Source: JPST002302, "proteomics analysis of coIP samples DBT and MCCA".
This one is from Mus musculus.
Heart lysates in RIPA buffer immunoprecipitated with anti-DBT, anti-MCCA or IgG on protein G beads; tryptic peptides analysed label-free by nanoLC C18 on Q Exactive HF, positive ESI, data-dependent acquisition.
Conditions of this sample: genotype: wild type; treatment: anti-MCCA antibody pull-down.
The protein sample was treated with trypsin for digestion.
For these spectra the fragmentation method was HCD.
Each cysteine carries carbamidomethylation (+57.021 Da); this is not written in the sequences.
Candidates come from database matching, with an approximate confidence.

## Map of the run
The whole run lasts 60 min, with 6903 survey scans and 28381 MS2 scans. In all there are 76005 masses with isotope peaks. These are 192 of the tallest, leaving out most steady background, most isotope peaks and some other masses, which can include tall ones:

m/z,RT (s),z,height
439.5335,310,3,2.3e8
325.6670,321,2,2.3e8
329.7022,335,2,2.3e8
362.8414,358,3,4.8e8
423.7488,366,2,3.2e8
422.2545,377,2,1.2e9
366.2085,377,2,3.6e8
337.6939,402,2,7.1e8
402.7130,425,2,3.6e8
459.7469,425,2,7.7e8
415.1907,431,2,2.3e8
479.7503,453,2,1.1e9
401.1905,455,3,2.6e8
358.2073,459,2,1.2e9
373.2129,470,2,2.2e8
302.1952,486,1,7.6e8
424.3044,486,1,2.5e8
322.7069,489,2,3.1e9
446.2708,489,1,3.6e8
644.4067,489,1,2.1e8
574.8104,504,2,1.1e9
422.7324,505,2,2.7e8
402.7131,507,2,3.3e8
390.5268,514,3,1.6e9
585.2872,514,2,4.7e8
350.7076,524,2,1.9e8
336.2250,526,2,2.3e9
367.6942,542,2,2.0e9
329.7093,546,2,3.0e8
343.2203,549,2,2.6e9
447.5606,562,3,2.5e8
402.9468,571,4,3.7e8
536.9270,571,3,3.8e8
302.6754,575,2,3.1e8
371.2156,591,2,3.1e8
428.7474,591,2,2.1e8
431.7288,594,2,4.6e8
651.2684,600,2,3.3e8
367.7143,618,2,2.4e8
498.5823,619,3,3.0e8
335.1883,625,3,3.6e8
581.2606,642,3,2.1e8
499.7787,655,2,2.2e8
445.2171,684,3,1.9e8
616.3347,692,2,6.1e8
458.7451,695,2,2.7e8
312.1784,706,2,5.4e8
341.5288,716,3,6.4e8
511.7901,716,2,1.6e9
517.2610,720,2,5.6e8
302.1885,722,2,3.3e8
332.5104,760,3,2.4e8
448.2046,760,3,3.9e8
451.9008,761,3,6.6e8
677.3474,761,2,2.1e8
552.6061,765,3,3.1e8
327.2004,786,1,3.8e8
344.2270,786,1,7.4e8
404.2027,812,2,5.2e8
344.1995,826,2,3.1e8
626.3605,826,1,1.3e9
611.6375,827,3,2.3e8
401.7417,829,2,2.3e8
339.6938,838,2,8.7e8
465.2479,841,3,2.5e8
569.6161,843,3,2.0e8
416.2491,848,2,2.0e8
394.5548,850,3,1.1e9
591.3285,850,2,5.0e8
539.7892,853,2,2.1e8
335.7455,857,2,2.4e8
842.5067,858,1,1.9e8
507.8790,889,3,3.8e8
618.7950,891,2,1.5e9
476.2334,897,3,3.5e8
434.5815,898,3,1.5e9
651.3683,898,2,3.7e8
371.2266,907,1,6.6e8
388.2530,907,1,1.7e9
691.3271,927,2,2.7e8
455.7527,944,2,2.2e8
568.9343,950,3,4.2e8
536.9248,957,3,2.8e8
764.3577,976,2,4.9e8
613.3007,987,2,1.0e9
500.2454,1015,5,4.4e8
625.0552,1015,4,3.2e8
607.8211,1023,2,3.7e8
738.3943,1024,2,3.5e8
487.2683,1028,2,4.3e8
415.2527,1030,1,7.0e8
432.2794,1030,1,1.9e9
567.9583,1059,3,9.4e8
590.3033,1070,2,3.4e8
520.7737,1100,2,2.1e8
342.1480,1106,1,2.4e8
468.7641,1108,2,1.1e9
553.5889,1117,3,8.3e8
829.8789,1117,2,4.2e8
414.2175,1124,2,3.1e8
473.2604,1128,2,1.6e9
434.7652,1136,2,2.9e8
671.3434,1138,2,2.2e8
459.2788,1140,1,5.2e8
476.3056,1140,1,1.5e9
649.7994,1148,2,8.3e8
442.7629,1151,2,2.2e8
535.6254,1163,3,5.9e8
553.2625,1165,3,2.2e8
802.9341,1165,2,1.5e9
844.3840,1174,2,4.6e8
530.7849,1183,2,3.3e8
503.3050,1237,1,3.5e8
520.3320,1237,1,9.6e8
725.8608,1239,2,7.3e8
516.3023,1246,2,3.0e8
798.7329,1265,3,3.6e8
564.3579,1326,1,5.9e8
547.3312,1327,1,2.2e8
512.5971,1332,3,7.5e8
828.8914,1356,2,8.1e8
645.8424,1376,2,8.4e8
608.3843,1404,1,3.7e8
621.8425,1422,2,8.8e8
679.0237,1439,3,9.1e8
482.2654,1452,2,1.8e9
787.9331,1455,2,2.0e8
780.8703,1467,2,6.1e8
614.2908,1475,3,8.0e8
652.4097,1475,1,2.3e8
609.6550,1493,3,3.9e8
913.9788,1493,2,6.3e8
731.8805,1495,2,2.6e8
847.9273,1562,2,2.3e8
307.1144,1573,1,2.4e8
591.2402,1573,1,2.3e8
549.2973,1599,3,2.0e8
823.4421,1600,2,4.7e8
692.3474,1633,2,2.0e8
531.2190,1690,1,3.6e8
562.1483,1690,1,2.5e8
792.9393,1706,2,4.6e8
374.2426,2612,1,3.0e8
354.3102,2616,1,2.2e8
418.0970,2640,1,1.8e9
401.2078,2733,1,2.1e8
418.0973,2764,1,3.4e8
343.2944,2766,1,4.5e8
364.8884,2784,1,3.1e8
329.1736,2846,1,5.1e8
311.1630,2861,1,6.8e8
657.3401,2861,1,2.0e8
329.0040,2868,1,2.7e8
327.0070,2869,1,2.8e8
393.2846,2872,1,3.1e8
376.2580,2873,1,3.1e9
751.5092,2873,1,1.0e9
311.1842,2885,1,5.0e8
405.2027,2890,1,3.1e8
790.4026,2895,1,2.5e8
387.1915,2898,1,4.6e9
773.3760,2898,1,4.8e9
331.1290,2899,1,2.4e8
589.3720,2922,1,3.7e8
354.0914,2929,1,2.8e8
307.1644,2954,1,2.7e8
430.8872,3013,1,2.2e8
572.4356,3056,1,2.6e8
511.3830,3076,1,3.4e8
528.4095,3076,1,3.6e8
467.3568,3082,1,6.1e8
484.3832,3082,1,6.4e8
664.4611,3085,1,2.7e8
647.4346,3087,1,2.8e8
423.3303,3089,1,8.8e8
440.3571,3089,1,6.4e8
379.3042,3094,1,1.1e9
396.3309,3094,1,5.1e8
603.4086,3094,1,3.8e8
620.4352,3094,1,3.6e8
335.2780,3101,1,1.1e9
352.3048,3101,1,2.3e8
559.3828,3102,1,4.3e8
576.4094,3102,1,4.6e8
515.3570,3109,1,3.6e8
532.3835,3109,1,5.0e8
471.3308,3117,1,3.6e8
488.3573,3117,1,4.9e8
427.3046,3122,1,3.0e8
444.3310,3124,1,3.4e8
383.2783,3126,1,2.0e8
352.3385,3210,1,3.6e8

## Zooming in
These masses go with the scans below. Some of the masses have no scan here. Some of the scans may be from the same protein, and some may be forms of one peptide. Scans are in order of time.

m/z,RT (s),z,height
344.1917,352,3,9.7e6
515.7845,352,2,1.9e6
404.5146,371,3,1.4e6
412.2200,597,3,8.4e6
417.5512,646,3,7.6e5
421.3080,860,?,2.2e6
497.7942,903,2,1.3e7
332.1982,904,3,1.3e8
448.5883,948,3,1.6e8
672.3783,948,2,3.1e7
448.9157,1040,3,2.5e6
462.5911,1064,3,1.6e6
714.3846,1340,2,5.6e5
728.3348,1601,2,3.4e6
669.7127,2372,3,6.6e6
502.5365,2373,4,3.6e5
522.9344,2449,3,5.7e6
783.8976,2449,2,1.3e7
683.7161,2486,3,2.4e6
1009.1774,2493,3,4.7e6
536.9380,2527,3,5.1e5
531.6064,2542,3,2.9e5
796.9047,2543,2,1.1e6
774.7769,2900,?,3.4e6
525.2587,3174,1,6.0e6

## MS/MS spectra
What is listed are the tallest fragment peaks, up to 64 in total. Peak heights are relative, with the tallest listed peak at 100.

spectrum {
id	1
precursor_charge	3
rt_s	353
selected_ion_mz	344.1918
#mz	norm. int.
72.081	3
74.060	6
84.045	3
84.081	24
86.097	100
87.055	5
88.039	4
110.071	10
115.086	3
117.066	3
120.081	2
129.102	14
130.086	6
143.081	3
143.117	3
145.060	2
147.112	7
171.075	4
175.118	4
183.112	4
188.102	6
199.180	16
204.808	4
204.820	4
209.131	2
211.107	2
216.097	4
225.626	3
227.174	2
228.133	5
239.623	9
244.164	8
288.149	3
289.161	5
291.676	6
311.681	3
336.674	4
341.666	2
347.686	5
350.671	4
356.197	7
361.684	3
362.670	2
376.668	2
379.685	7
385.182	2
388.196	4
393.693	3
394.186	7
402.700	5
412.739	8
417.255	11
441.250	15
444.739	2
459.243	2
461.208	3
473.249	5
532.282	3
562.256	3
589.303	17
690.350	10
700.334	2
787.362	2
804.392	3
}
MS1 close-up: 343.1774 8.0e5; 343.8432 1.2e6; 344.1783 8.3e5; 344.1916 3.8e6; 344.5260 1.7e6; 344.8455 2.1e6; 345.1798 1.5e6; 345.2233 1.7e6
Identified fragments: 147.112 -> y1 | 74.060 -> y1^2 | 417.255 -> y3 | 209.131 -> y3^2 | 532.282 -> y4 | 589.303 -> y5 | 690.350 -> y6 | 804.392 -> y7 | 402.700 -> y7^2 | 459.243 -> y8^2 | 227.174 -> b2 | 129.102 -> y1-H2O | 130.086 -> y1-NH3 | 336.674 -> y6-H2O^2 | 787.362 -> y7-NH3 | 393.693 -> y7-H2O^2 | 394.186 -> y7-NH3^2 | 199.180 -> a2 | 188.102 -> NT-CO internal | 216.097 -> NT internal | 228.133 -> LN internal | 84.081 -> K-NH3 immonium | 86.097 -> L/I immonium | 87.055 -> N immonium | 88.039 -> D immonium
Possible identities:
1. LLNTGDNRK: confident, 99%
From: Small ribosomal subunit protein mS39 (Ptcd3, Q14C51)

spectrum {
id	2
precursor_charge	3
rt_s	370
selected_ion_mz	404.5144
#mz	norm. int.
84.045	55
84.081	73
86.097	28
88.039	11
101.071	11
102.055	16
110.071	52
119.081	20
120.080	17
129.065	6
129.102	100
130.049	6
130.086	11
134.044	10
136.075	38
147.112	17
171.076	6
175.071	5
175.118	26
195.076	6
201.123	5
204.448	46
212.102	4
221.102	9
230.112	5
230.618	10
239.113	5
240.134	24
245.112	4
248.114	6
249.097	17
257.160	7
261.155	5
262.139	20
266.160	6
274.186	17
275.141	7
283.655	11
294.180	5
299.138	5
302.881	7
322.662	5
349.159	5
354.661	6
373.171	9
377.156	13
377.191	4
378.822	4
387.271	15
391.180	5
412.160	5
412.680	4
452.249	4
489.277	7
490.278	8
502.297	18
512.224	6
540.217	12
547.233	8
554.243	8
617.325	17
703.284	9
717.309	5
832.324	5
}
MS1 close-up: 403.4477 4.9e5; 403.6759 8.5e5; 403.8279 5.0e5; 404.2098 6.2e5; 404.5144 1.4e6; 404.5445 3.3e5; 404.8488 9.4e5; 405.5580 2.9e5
Identified fragments: 134.044 -> y1 | 262.139 -> y2 | 391.180 -> y3 | 554.243 -> y4 | 717.309 -> y5 | 230.112 -> b2 | 245.112 -> y2-NH3 | 373.171 -> y3-H2O | 547.233 -> y8-NH3^2 | 212.102 -> b2-H2O | 239.113 -> b4-H2O^2 | 84.045 -> E-H2O immonium | 84.081 -> K-NH3 immonium | 88.039 -> D immonium | 101.071 -> Q immonium | 102.055 -> E immonium | 110.071 -> H immonium | 136.075 -> Y immonium
Possible identities:
1. TQQHYYEKD: fairly confident, 95%
From: Glycogen phosphorylase, muscle form (Pygm, Q9WUB3)

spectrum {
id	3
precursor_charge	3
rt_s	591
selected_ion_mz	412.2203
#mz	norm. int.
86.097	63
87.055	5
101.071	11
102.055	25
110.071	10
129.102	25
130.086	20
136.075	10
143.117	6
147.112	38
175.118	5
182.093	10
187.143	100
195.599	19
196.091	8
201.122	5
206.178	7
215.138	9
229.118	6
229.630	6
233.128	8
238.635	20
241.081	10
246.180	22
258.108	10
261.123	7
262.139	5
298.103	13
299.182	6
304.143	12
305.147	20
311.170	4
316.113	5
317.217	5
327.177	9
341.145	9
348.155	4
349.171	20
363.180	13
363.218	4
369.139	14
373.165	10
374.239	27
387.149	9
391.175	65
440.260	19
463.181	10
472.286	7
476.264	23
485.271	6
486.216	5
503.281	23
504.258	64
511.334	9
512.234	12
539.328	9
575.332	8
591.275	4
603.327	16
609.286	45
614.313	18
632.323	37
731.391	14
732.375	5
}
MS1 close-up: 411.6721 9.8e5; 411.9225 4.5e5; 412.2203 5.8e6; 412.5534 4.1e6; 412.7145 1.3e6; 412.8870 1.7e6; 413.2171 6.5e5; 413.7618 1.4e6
Identified fragments: 147.112 -> y1 | 246.180 -> y2 | 317.217 -> y3 | 374.239 -> y4 | 503.281 -> y5 | 632.323 -> y6 | 731.391 -> y7 | 304.143 -> b2 | 391.175 -> b3 | 196.091 -> b3^2 | 504.258 -> b4 | 603.327 -> b5 | 732.375 -> b6 | 129.102 -> y1-H2O | 130.086 -> y1-NH3 | 485.271 -> y5-H2O | 614.313 -> y6-H2O | 327.177 -> b3-CH4SO | 373.165 -> b3-H2O | 440.260 -> b4-CH4SO | 539.328 -> b5-CH4SO | 363.180 -> a3 | 476.264 -> a4 | 575.332 -> a5 | 201.122 -> SL internal | 229.118 -> VE internal | 258.108 -> EGA internal | 298.103 -> EEG-H2O internal | 316.113 -> EEG internal | 348.155 -> M[Oxidation]SL internal | 387.149 -> EEGA internal | 86.097 -> L/I immonium | 102.055 -> E immonium
Possible identities:
1. RM[Oxidation]SLVEEGAVK: confident, 99%
From: Glycogen phosphorylase, muscle form (Pygm, Q9WUB3)

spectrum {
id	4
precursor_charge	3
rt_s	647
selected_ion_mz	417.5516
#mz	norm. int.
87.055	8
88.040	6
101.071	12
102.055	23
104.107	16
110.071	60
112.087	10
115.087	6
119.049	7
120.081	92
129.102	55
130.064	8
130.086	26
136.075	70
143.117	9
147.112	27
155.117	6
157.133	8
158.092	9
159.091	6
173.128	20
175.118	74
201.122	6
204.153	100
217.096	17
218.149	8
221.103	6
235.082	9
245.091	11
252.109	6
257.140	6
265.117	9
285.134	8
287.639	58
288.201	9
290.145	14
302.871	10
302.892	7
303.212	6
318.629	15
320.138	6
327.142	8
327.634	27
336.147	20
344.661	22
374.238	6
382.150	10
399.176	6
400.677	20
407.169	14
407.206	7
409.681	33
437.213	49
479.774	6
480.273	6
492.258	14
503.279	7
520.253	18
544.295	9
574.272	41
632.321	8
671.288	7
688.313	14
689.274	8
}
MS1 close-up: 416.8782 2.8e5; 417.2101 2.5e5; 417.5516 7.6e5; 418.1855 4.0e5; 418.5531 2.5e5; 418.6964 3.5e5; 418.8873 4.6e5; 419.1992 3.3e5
Identified fragments: 147.112 -> y1 | 374.238 -> y4 | 503.279 -> y5 | 632.321 -> y6 | 320.138 -> b2 | 407.169 -> b3 | 520.253 -> b4 | 129.102 -> y1-H2O | 130.086 -> y1-NH3 | 492.258 -> a4 | 102.055 -> E immonium | 112.087 -> R-NH3 immonium
Possible identities:
1. RM[Dioxidation]SLVEEGAVK: tentative, 40%
From: Glycogen phosphorylase, muscle form (Pygm, Q9WUB3), if the peptide is right

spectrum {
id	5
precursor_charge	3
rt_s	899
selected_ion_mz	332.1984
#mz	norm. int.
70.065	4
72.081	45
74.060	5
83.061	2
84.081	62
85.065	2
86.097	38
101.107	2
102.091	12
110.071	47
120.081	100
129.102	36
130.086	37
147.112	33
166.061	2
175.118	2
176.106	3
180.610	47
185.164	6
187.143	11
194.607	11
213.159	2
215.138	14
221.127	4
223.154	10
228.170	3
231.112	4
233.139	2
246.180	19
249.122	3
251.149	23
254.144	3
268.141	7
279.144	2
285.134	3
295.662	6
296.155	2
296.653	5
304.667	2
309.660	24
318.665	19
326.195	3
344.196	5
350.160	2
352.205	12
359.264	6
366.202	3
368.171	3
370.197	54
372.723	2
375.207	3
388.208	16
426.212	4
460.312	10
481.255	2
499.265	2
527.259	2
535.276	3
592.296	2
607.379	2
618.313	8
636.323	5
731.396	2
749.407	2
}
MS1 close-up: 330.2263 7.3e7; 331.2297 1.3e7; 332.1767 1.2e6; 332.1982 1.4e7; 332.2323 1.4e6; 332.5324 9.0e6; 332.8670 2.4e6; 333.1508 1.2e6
Identified fragments: 147.112 -> y1 | 74.060 -> y1^2 | 246.180 -> y2 | 359.264 -> y3 | 460.312 -> y4 | 607.379 -> y5 | 372.723 -> y6^2 | 251.149 -> b2 | 388.208 -> b3 | 194.607 -> b3^2 | 535.276 -> b4 | 268.141 -> b4^2 | 636.323 -> b5 | 318.665 -> b5^2 | 749.407 -> b6 | 375.207 -> b6^2 | 129.102 -> y1-H2O | 130.086 -> y1-NH3 | 228.170 -> y2-H2O | 233.139 -> b2-H2O | 370.197 -> b3-H2O | 618.313 -> b5-H2O | 309.660 -> b5-H2O^2 | 731.396 -> b6-H2O | 366.202 -> b6-H2O^2 | 223.154 -> a2 | 326.195 -> precursor-H2O^3 | 185.164 -> LV-CO internal | 187.143 -> TL-CO internal | 213.159 -> LV internal | 215.138 -> TL internal | 221.127 -> FT-CO internal | 231.112 -> FT-H2O internal | 249.122 -> FT internal | 285.134 -> HF internal | 499.265 -> LHFT internal | 72.081 -> V immonium | 84.081 -> K-NH3 immonium | 86.097 -> L/I immonium | 101.107 -> K immonium | 110.071 -> H immonium | 120.081 -> F immonium
Possible identities:
1. HLHFTLVK: confident, 99%
From: Glycogen phosphorylase, muscle form (Pygm, Q9WUB3) (or a close relative)

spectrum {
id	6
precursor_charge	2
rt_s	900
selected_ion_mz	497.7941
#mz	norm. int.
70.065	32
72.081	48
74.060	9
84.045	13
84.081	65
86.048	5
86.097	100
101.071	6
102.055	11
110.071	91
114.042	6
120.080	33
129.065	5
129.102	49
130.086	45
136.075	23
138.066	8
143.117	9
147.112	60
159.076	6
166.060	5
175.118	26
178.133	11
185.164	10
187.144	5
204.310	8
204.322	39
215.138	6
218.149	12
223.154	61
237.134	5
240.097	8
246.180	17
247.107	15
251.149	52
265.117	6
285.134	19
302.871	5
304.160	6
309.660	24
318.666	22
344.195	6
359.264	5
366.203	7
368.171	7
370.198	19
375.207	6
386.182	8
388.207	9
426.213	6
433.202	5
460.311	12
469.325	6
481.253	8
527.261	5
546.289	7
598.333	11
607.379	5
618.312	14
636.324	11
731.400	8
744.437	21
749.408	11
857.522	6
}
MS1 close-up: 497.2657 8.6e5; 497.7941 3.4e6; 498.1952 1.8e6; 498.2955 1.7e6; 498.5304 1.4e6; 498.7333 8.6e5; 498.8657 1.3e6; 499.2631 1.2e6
Same neutral mass as scan 5, at another charge and at about the same time. Shared peaks include that scan's b5^2, b6, b6^2, y1, y2, y3, y4 and y5.
Identified fragments: 147.112 -> y1 | 246.180 -> y2 | 359.264 -> y3 | 460.311 -> y4 | 607.379 -> y5 | 744.437 -> y6 | 857.522 -> y7 | 251.149 -> b2 | 388.207 -> b3 | 636.324 -> b5 | 318.666 -> b5^2 | 749.408 -> b6 | 375.207 -> b6^2 | 129.102 -> y1-H2O | 130.086 -> y1-NH3 | 370.198 -> b3-H2O | 618.312 -> b5-H2O | 309.660 -> b5-H2O^2 | 731.400 -> b6-H2O | 366.203 -> b6-H2O^2 | 223.154 -> a2 | 187.144 -> TL-CO internal | 215.138 -> TL internal | 285.134 -> HF internal | 368.171 -> HFT-H2O internal | 386.182 -> HFT internal | 72.081 -> V immonium | 74.060 -> T immonium | 84.081 -> K-NH3 immonium | 86.097 -> L/I immonium | 110.071 -> H immonium | 120.080 -> F immonium
Possible identities:
1. HLHFTLVK: confident, 99%
From: Glycogen phosphorylase, muscle form (Pygm, Q9WUB3) (or a close relative)

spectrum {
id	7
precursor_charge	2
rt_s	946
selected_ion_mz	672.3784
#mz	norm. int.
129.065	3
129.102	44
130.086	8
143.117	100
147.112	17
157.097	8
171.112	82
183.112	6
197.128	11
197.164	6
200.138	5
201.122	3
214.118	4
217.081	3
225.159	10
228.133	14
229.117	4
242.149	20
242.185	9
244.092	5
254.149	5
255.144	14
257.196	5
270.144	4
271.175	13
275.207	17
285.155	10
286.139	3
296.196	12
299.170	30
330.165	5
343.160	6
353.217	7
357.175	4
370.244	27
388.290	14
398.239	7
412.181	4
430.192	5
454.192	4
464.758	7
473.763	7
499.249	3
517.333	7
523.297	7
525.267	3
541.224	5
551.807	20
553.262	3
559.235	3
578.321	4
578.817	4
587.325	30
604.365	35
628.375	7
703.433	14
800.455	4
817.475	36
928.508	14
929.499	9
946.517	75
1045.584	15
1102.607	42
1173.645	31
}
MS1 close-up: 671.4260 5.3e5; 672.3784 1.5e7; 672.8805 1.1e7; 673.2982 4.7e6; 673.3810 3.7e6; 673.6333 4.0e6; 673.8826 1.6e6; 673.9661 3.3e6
Identified fragments: 147.112 -> y1 | 275.207 -> y2 | 388.290 -> y3 | 517.333 -> y4 | 604.365 -> y5 | 703.433 -> y6 | 817.475 -> y7 | 946.517 -> y8 | 473.763 -> y8^2 | 1045.584 -> y9 | 523.297 -> y9^2 | 1102.607 -> y10 | 551.807 -> y10^2 | 1173.645 -> y11 | 587.325 -> y11^2 | 171.112 -> b2 | 242.149 -> b3 | 299.170 -> b4 | 398.239 -> b5 | 129.102 -> y1-H2O | 130.086 -> y1-NH3 | 257.196 -> y2-H2O | 800.455 -> y7-NH3 | 928.508 -> y8-H2O | 929.499 -> y8-NH3 | 464.758 -> y8-H2O^2 | 578.321 -> y11-H2O^2 | 578.817 -> y11-NH3^2 | 143.117 -> a2 | 271.175 -> a4 | 370.244 -> a5 | 129.065 -> AG internal | 157.097 -> GV internal | 201.122 -> VE-CO internal | 214.118 -> NV internal | 217.081 -> SE internal | 228.133 -> AGV internal | 229.117 -> VE internal | 242.185 -> LK internal | 244.092 -> EN internal | 286.139 -> GVE internal | 330.165 -> SEL internal | 343.160 -> VEN internal | 357.175 -> AGVE internal | 430.192 -> ENVS internal
Possible identities:
1. GLAGVENVSELKK: confident, 99%
From: Glycogen phosphorylase, muscle form (Pygm, Q9WUB3)

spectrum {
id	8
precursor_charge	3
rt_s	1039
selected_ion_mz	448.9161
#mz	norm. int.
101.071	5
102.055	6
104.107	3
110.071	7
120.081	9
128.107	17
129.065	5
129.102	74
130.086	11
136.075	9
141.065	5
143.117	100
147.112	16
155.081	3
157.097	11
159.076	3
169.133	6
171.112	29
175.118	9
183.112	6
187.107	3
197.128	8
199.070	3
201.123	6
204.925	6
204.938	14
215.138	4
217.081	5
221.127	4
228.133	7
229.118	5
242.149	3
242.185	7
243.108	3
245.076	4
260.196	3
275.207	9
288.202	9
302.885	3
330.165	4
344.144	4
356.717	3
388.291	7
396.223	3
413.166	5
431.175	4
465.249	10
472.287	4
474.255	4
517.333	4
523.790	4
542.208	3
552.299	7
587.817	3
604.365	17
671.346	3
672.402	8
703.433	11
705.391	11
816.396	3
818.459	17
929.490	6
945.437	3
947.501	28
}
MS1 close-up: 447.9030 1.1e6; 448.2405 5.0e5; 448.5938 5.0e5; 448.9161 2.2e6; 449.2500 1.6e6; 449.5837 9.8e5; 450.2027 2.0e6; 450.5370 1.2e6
Compared with scan 7, this peptide measures about 0.98 Da heavier. Recurring here: scan 7's b2, b3, y1, y2, y3, y4, y5 and y6. Moved by the same mass, divided by the ion's charge: scan 7's y7 to 818.459, y8 to 947.501, y8^2 to 474.255, y9^2 to 523.790, y10^2 to 552.299.
Identified fragments: 147.112 -> y1 | 275.207 -> y2 | 388.291 -> y3 | 517.333 -> y4 | 604.365 -> y5 | 703.433 -> y6 | 818.459 -> y7 | 947.501 -> y8 | 474.255 -> y8^2 | 523.790 -> y9^2 | 552.299 -> y10^2 | 587.817 -> y11^2 | 171.112 -> b2 | 242.149 -> b3 | 129.102 -> y1-H2O | 130.086 -> y1-NH3 | 929.490 -> y8-H2O | 465.249 -> y8-H2O^2 | 143.117 -> a2 | 101.071 -> AG-CO internal | 129.065 -> AG internal | 157.097 -> GV internal | 187.107 -> VS internal | 199.070 -> SE-H2O internal | 201.123 -> VE-CO internal | 217.081 -> SE internal | 228.133 -> AGV internal | 229.118 -> VE internal | 242.185 -> LK internal | 245.076 -> EN[Deamidated] internal | 330.165 -> SEL internal | 344.144 -> VEN[Deamidated] internal | 431.175 -> EN[Deamidated]VS internal | 102.055 -> E immonium
Possible identities:
1. GLAGVEN[Deamidated]VSELKK: confident, 99%
From: Glycogen phosphorylase, muscle form (Pygm, Q9WUB3)

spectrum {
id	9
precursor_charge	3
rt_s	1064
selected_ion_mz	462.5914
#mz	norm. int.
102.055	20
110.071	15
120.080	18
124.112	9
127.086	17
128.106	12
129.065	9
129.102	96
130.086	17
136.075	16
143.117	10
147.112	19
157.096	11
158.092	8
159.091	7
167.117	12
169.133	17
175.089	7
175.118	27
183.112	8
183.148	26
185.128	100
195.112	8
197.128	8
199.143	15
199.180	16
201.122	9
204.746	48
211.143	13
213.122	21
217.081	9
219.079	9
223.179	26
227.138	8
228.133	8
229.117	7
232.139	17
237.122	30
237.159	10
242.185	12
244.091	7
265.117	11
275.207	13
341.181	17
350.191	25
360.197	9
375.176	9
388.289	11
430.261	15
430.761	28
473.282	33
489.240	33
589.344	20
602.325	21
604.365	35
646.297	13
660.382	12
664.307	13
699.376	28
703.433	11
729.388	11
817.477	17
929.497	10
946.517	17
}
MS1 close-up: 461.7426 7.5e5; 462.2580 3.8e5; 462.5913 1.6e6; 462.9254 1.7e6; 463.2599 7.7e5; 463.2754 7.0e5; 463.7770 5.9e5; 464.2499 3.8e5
Against scan 7, this peptide measures about 42.01 Da heavier. The peaks in common include that scan's y1, y2, y3, y5, y6, y7 and y8. Moved by the same mass: scan 7's b2 to 213.122, b4 to 341.181.
Identified fragments: 147.112 -> y1 | 275.207 -> y2 | 388.289 -> y3 | 604.365 -> y5 | 703.433 -> y6 | 817.477 -> y7 | 946.517 -> y8 | 213.122 -> b2 | 341.181 -> b4 | 129.102 -> y1-H2O | 130.086 -> y1-NH3 | 929.497 -> y8-NH3 | 195.112 -> b2-H2O | 185.128 -> a2 | 228.133 -> AGV internal | 102.055 -> E immonium
Possible identities:
1. [Acetyl]-GLAGVENVSELKK: fairly confident, 85%
From: Glycogen phosphorylase, muscle form (Pygm, Q9WUB3)

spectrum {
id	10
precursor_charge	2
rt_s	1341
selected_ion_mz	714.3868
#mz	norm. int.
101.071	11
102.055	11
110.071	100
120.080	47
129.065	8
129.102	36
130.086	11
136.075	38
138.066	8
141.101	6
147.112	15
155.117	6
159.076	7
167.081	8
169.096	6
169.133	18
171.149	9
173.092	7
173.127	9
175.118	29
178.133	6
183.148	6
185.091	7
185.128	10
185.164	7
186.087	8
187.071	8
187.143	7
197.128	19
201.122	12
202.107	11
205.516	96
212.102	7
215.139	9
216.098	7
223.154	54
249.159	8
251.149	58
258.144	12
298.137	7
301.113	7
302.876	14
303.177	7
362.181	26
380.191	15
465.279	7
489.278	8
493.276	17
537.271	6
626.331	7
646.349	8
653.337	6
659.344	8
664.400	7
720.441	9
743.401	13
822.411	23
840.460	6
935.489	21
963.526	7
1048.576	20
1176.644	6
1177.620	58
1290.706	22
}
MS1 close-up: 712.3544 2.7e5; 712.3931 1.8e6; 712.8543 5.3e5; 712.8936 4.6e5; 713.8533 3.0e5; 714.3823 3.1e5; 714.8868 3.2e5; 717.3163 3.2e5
Identified fragments: 175.118 -> y1 | 303.177 -> y2 | 659.344 -> y5 | 822.411 -> y6 | 935.489 -> y7 | 1048.576 -> y8 | 1177.620 -> y9 | 1290.706 -> y10 | 251.149 -> b2 | 380.191 -> b3 | 493.276 -> b4 | 362.181 -> b3-H2O | 223.154 -> a2 | 465.279 -> a4 | 101.071 -> Q immonium | 102.055 -> E immonium | 110.071 -> H immonium | 136.075 -> Y immonium
Possible identities:
1. HLQ[Deamidated]IIYEINQR: confident, 99%
From: Glycogen phosphorylase, muscle form (Pygm, Q9WUB3)

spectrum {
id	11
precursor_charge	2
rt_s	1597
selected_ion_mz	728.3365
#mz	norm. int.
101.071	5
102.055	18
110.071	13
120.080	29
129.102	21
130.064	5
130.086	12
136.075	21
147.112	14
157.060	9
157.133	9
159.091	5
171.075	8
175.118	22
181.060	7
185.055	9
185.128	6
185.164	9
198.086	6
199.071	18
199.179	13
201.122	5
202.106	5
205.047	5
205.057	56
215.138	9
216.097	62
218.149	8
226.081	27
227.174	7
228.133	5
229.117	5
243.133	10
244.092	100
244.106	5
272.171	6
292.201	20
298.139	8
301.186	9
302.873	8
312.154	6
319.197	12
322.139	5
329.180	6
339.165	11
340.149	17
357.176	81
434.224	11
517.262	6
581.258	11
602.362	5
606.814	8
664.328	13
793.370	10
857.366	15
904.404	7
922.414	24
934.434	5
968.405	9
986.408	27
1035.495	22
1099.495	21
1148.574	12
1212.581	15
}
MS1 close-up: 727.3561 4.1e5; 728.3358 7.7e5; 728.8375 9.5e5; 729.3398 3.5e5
Identified fragments: 147.112 -> y1 | 218.149 -> y2 | 319.197 -> y3 | 434.224 -> y4 | 581.258 -> y5 | 857.366 -> y7 | 986.408 -> y8 | 1099.495 -> y9 | 1212.581 -> y10 | 244.092 -> b2 | 357.176 -> b3 | 129.102 -> y1-H2O | 130.086 -> y1-NH3 | 201.122 -> y2-NH3 | 301.186 -> y3-H2O | 517.262 -> y5-CH4SO | 664.328 -> y6-CH4SO | 793.370 -> y7-CH4SO | 922.414 -> y8-CH4SO | 968.405 -> y8-H2O | 1035.495 -> y9-CH4SO | 1148.574 -> y10-CH4SO | 226.081 -> b2-H2O | 339.165 -> b3-H2O | 340.149 -> b3-NH3 | 216.097 -> a2 | 329.180 -> a3 | 199.179 -> LL-CO internal | 215.138 -> EL-CO internal | 227.174 -> LL internal | 243.133 -> EL internal | 102.055 -> E immonium | 120.080 -> F immonium
Possible identities:
1. NELLEEFM[Oxidation]DTAK: confident, 99%
From: Small ribosomal subunit protein mS39 (Ptcd3, Q14C51)

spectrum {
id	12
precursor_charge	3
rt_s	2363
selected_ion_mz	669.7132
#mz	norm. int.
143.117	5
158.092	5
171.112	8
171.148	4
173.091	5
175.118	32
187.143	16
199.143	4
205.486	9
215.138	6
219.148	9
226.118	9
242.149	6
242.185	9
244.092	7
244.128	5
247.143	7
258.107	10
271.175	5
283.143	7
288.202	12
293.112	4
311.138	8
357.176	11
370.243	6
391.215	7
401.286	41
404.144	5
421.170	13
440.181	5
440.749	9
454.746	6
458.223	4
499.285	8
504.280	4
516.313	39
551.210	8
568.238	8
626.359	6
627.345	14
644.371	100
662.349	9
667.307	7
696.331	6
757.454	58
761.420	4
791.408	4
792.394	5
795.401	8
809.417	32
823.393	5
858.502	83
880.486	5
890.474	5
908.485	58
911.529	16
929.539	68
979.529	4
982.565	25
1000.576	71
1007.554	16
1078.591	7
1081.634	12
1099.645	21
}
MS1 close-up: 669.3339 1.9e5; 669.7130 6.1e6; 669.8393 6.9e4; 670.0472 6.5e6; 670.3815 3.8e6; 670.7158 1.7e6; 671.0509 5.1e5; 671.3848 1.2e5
Identified fragments: 175.118 -> y1 | 288.202 -> y2 | 401.286 -> y3 | 516.313 -> y4 | 644.371 -> y5 | 757.454 -> y6 | 858.502 -> y7 | 929.539 -> y8 | 1000.576 -> y9 | 1099.645 -> y10 | 242.185 -> b2 | 370.243 -> b3 | 499.285 -> b4 | 662.349 -> b5 | 809.417 -> b6 | 908.485 -> b7 | 454.746 -> b7^2 | 1007.554 -> b8 | 504.280 -> b8^2 | 1078.591 -> b9 | 158.092 -> y1-NH3 | 271.175 -> y2-NH3 | 626.359 -> y5-H2O | 627.345 -> y5-NH3 | 911.529 -> y8-H2O | 982.565 -> y9-H2O | 1081.634 -> y10-H2O | 791.408 -> b6-H2O | 792.394 -> b6-NH3 | 890.474 -> b7-H2O | 880.486 -> a7 | 143.117 -> VA-CO internal | 171.112 -> VA internal | 171.148 -> VV-CO internal | 173.091 -> AT internal | 187.143 -> TL-CO internal | 199.143 -> VV internal | 215.138 -> TL internal | 219.148 -> FV-CO internal | 226.118 -> AAT-H2O internal | 242.149 -> LQ internal | 244.092 -> QD internal | 244.128 -> AAT internal | 247.143 -> FV internal | 258.107 -> QE internal | 283.143 -> YF-CO internal | 293.112 -> EY internal | 311.138 -> YF internal | 357.176 -> LQD internal | 421.170 -> QEY internal | 440.181 -> EYF internal | 458.223 -> TLQD internal | 568.238 -> QEYF internal
Possible identities:
1. LKQEYFVVAATLQDIIR: confident, 99%
From: Glycogen phosphorylase, muscle form (Pygm, Q9WUB3) (or a close relative)

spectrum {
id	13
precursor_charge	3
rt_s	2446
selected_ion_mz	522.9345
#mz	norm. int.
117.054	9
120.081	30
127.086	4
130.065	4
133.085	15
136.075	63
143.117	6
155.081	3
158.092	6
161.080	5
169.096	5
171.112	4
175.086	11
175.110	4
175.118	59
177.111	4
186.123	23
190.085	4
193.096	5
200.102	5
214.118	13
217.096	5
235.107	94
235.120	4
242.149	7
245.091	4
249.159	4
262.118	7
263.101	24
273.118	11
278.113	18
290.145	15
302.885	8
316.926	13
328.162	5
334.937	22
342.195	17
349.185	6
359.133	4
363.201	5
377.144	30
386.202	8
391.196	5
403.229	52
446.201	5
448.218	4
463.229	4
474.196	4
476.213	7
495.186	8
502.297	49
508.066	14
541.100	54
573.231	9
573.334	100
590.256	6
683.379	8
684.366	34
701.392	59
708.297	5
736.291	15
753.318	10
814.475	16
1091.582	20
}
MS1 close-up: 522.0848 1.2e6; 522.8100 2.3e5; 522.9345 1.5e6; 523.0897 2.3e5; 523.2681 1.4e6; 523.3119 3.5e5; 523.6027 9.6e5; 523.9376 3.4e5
Identified fragments: 175.118 -> y1 | 290.145 -> y2 | 403.229 -> y3 | 502.297 -> y4 | 573.334 -> y5 | 701.392 -> y6 | 814.475 -> y7 | 1091.582 -> y10 | 263.101 -> b2 | 377.144 -> b3 | 476.213 -> b4 | 590.256 -> b6 | 753.318 -> b7 | 158.092 -> y1-NH3 | 273.118 -> y2-NH3 | 386.202 -> y3-NH3 | 683.379 -> y6-H2O | 684.366 -> y6-NH3 | 342.195 -> y6-H2O^2 | 245.091 -> b2-H2O | 359.133 -> b3-H2O | 573.231 -> b6-NH3 | 736.291 -> b7-NH3 | 235.107 -> a2 | 448.218 -> a4 | 143.117 -> AV-CO internal | 171.112 -> AV internal | 186.123 -> NV-CO internal | 200.102 -> QA internal | 214.118 -> NV internal | 242.149 -> IQ internal | 262.118 -> FN internal | 278.113 -> GGY internal | 328.162 -> NVGG internal | 391.196 -> GGYI internal | 120.081 -> F immonium | 136.075 -> Y immonium
Possible identities:
1. DFNVGGYIQAVLDR: confident, 99%
From: Glycogen phosphorylase, muscle form (Pygm, Q9WUB3)

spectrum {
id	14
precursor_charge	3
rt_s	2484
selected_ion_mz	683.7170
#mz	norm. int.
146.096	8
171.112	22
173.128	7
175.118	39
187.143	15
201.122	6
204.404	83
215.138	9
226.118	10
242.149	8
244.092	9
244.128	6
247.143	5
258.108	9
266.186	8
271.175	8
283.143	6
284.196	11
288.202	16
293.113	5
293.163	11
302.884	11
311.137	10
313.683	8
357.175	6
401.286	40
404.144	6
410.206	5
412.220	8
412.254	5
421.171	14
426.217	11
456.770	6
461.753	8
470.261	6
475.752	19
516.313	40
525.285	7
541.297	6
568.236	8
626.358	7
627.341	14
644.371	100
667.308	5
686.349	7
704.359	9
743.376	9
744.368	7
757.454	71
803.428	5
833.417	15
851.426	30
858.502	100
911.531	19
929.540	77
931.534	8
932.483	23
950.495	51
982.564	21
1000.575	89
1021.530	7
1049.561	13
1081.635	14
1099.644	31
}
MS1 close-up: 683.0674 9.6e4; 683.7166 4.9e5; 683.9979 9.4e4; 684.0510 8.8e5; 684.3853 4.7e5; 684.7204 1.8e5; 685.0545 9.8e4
Compared with scan 12, this peptide measures about 42.01 Da heavier. The peaks in common include that scan's y3, y4, y5, y6, y7, y8, y9 and y10. Moved by the same mass: that scan's b2 to 284.196, b3 to 412.254, b4 to 541.297, b5 to 704.359, b6 to 851.426.
Identified fragments: 175.118 -> y1 | 288.202 -> y2 | 401.286 -> y3 | 516.313 -> y4 | 644.371 -> y5 | 757.454 -> y6 | 858.502 -> y7 | 929.540 -> y8 | 1000.575 -> y9 | 1099.644 -> y10 | 284.196 -> b2 | 412.254 -> b3 | 541.297 -> b4 | 704.359 -> b5 | 851.426 -> b6 | 426.217 -> b6^2 | 950.495 -> b7 | 475.752 -> b7^2 | 1049.561 -> b8 | 525.285 -> b8^2 | 271.175 -> y2-NH3 | 626.358 -> y5-H2O | 627.341 -> y5-NH3 | 313.683 -> y5-H2O^2 | 911.531 -> y8-H2O | 982.564 -> y9-H2O | 1081.635 -> y10-H2O | 266.186 -> b2-H2O | 686.349 -> b5-H2O | 833.417 -> b6-H2O | 932.483 -> b7-H2O | 171.112 -> VA internal | 187.143 -> TL-CO internal | 215.138 -> TL internal | 226.118 -> AAT-H2O internal | 242.149 -> LQ internal | 244.092 -> QD internal | 244.128 -> AAT internal | 247.143 -> FV internal | 258.108 -> QE internal | 283.143 -> YF-CO internal | 293.113 -> EY internal | 311.137 -> YF internal | 357.175 -> LQD internal | 410.206 -> YFV internal | 421.171 -> QEY internal | 470.261 -> LQDI internal | 568.236 -> QEYF internal
Possible identities:
1. [Acetyl]-LKQEYFVVAATLQDIIR: leaning, 75%
2. LK[Acetyl]QEYFVVAATLQDIIR: doubtful, 20%
From: Glycogen phosphorylase, muscle form (Pygm, Q9WUB3) (or a close relative)

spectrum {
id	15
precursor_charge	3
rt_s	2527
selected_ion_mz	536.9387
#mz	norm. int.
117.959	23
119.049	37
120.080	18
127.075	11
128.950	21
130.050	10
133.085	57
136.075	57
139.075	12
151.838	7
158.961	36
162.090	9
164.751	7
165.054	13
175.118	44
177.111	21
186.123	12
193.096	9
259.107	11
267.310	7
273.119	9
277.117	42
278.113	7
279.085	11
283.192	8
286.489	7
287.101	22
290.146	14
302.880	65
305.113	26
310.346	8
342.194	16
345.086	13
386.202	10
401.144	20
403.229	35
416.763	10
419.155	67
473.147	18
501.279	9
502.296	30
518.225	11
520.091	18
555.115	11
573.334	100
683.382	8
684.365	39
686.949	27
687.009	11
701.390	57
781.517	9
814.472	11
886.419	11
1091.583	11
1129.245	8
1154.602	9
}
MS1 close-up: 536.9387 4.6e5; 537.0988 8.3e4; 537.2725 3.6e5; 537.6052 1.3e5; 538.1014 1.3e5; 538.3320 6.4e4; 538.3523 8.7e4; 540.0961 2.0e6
Compared with scan 13, this peptide measures about 42.01 Da heavier. Shared peaks include scan 13's y1, y2, y3, y4, y5, y6, y7 and y10. Shifted by that mass: scan 13's b2 to 305.113, b3 to 419.155, b4 to 518.225.
Identified fragments: 175.118 -> y1 | 290.146 -> y2 | 403.229 -> y3 | 502.296 -> y4 | 573.334 -> y5 | 701.390 -> y6 | 814.472 -> y7 | 1091.583 -> y10 | 305.113 -> b2 | 419.155 -> b3 | 518.225 -> b4 | 273.119 -> y2-NH3 | 386.202 -> y3-NH3 | 683.382 -> y6-H2O | 684.365 -> y6-NH3 | 342.194 -> y6-H2O^2 | 287.101 -> b2-H2O | 401.144 -> b3-H2O | 130.050 -> a1 | 277.117 -> a2 | 278.113 -> GGY internal | 120.080 -> F immonium | 136.075 -> Y immonium
Possible identities:
1. [Acetyl]-DFNVGGYIQAVLDR: leaning, 80%
From: Glycogen phosphorylase, muscle form (Pygm, Q9WUB3), if the peptide is right

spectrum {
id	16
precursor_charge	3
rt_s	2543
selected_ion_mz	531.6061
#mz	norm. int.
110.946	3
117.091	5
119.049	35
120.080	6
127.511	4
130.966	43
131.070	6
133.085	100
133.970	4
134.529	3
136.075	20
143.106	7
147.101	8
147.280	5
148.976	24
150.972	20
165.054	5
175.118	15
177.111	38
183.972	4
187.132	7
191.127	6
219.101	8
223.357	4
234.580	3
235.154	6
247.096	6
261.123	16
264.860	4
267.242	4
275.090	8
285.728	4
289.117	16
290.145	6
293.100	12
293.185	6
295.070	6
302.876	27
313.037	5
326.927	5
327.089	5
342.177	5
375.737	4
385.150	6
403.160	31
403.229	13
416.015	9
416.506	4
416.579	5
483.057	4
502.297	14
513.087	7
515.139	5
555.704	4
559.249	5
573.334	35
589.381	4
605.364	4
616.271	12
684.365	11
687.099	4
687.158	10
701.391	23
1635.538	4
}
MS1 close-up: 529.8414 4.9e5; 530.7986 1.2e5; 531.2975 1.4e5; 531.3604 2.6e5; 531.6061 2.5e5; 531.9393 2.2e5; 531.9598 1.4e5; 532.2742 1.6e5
Compared with scan 13, the neutral mass is about 26.01 Da heavier. Recurring here: that scan's y1, y2, y3, y4, y5 and y6. Shifted by that mass: scan 13's b2 to 289.117, b3 to 403.160, b6 to 616.271.
Identified fragments: 175.118 -> y1 | 290.145 -> y2 | 403.229 -> y3 | 502.297 -> y4 | 573.334 -> y5 | 701.391 -> y6 | 289.117 -> b2 | 403.160 -> b3 | 559.249 -> b5 | 616.271 -> b6 | 684.365 -> y6-NH3 | 385.150 -> b3-H2O | 261.123 -> a2 | 120.080 -> F immonium | 136.075 -> Y immonium
Possible identities:
1. [Delta:H(2)C(2)]-DFNVGGYIQAVLDR: fairly confident, 85%
From: Glycogen phosphorylase, muscle form (Pygm, Q9WUB3)

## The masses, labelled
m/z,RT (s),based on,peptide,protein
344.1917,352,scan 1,LLNTGDNRK,Ptcd3
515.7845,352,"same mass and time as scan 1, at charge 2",LLNTGDNRK,Ptcd3
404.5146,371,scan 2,TQQHYYEKD,Pygm
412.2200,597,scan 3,RM[Oxidation]SLVEEGAVK,Pygm
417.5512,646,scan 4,RM[Dioxidation]SLVEEGAVK (only a guess),"Pygm, if the peptide is right"
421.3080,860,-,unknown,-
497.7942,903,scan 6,HLHFTLVK,Pygm (or a close relative)
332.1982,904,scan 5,HLHFTLVK,Pygm (or a close relative)
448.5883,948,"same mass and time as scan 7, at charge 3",GLAGVENVSELKK,Pygm
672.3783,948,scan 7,GLAGVENVSELKK,Pygm
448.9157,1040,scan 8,GLAGVEN[Deamidated]VSELKK,Pygm
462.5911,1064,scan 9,[Acetyl]-GLAGVENVSELKK,Pygm
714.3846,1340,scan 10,HLQ[Deamidated]IIYEINQR,Pygm
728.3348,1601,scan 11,NELLEEFM[Oxidation]DTAK,Ptcd3
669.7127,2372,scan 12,LKQEYFVVAATLQDIIR,Pygm (or a close relative)
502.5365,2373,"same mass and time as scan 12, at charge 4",LKQEYFVVAATLQDIIR,Pygm (or a close relative)
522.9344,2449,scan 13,DFNVGGYIQAVLDR,Pygm
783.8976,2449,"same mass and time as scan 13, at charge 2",DFNVGGYIQAVLDR,Pygm
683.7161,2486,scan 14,[Acetyl]-LKQEYFVVAATLQDIIR (site uncertain),Pygm (or a close relative)
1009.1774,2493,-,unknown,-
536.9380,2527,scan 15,[Acetyl]-DFNVGGYIQAVLDR (uncertain),"Pygm, if the peptide is right"
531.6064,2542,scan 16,[Delta:H(2)C(2)]-DFNVGGYIQAVLDR,Pygm
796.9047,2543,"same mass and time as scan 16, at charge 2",[Delta:H(2)C(2)]-DFNVGGYIQAVLDR,Pygm
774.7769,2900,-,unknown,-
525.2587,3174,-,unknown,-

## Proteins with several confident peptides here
- Scans 1 and 11: 2 peptides of Small ribosomal subunit protein mS39 (Ptcd3, Q14C51). These scans cover residues 438-446 and 608-619 of its 685 residues.
- Scans 2, 3, 5, 6, 7, 8, 9, 10, 12, 13, 14 and 16: 7 peptides of Glycogen phosphorylase, muscle form (Pygm, Q9WUB3). These scans cover residues 18-30, 35-42, 71-79, 257-270, 294-310, 400-410 and 428-438 of its 842 residues. 2 of the peptides could also come from a close relative. Scans 4 and 15 may belong here too.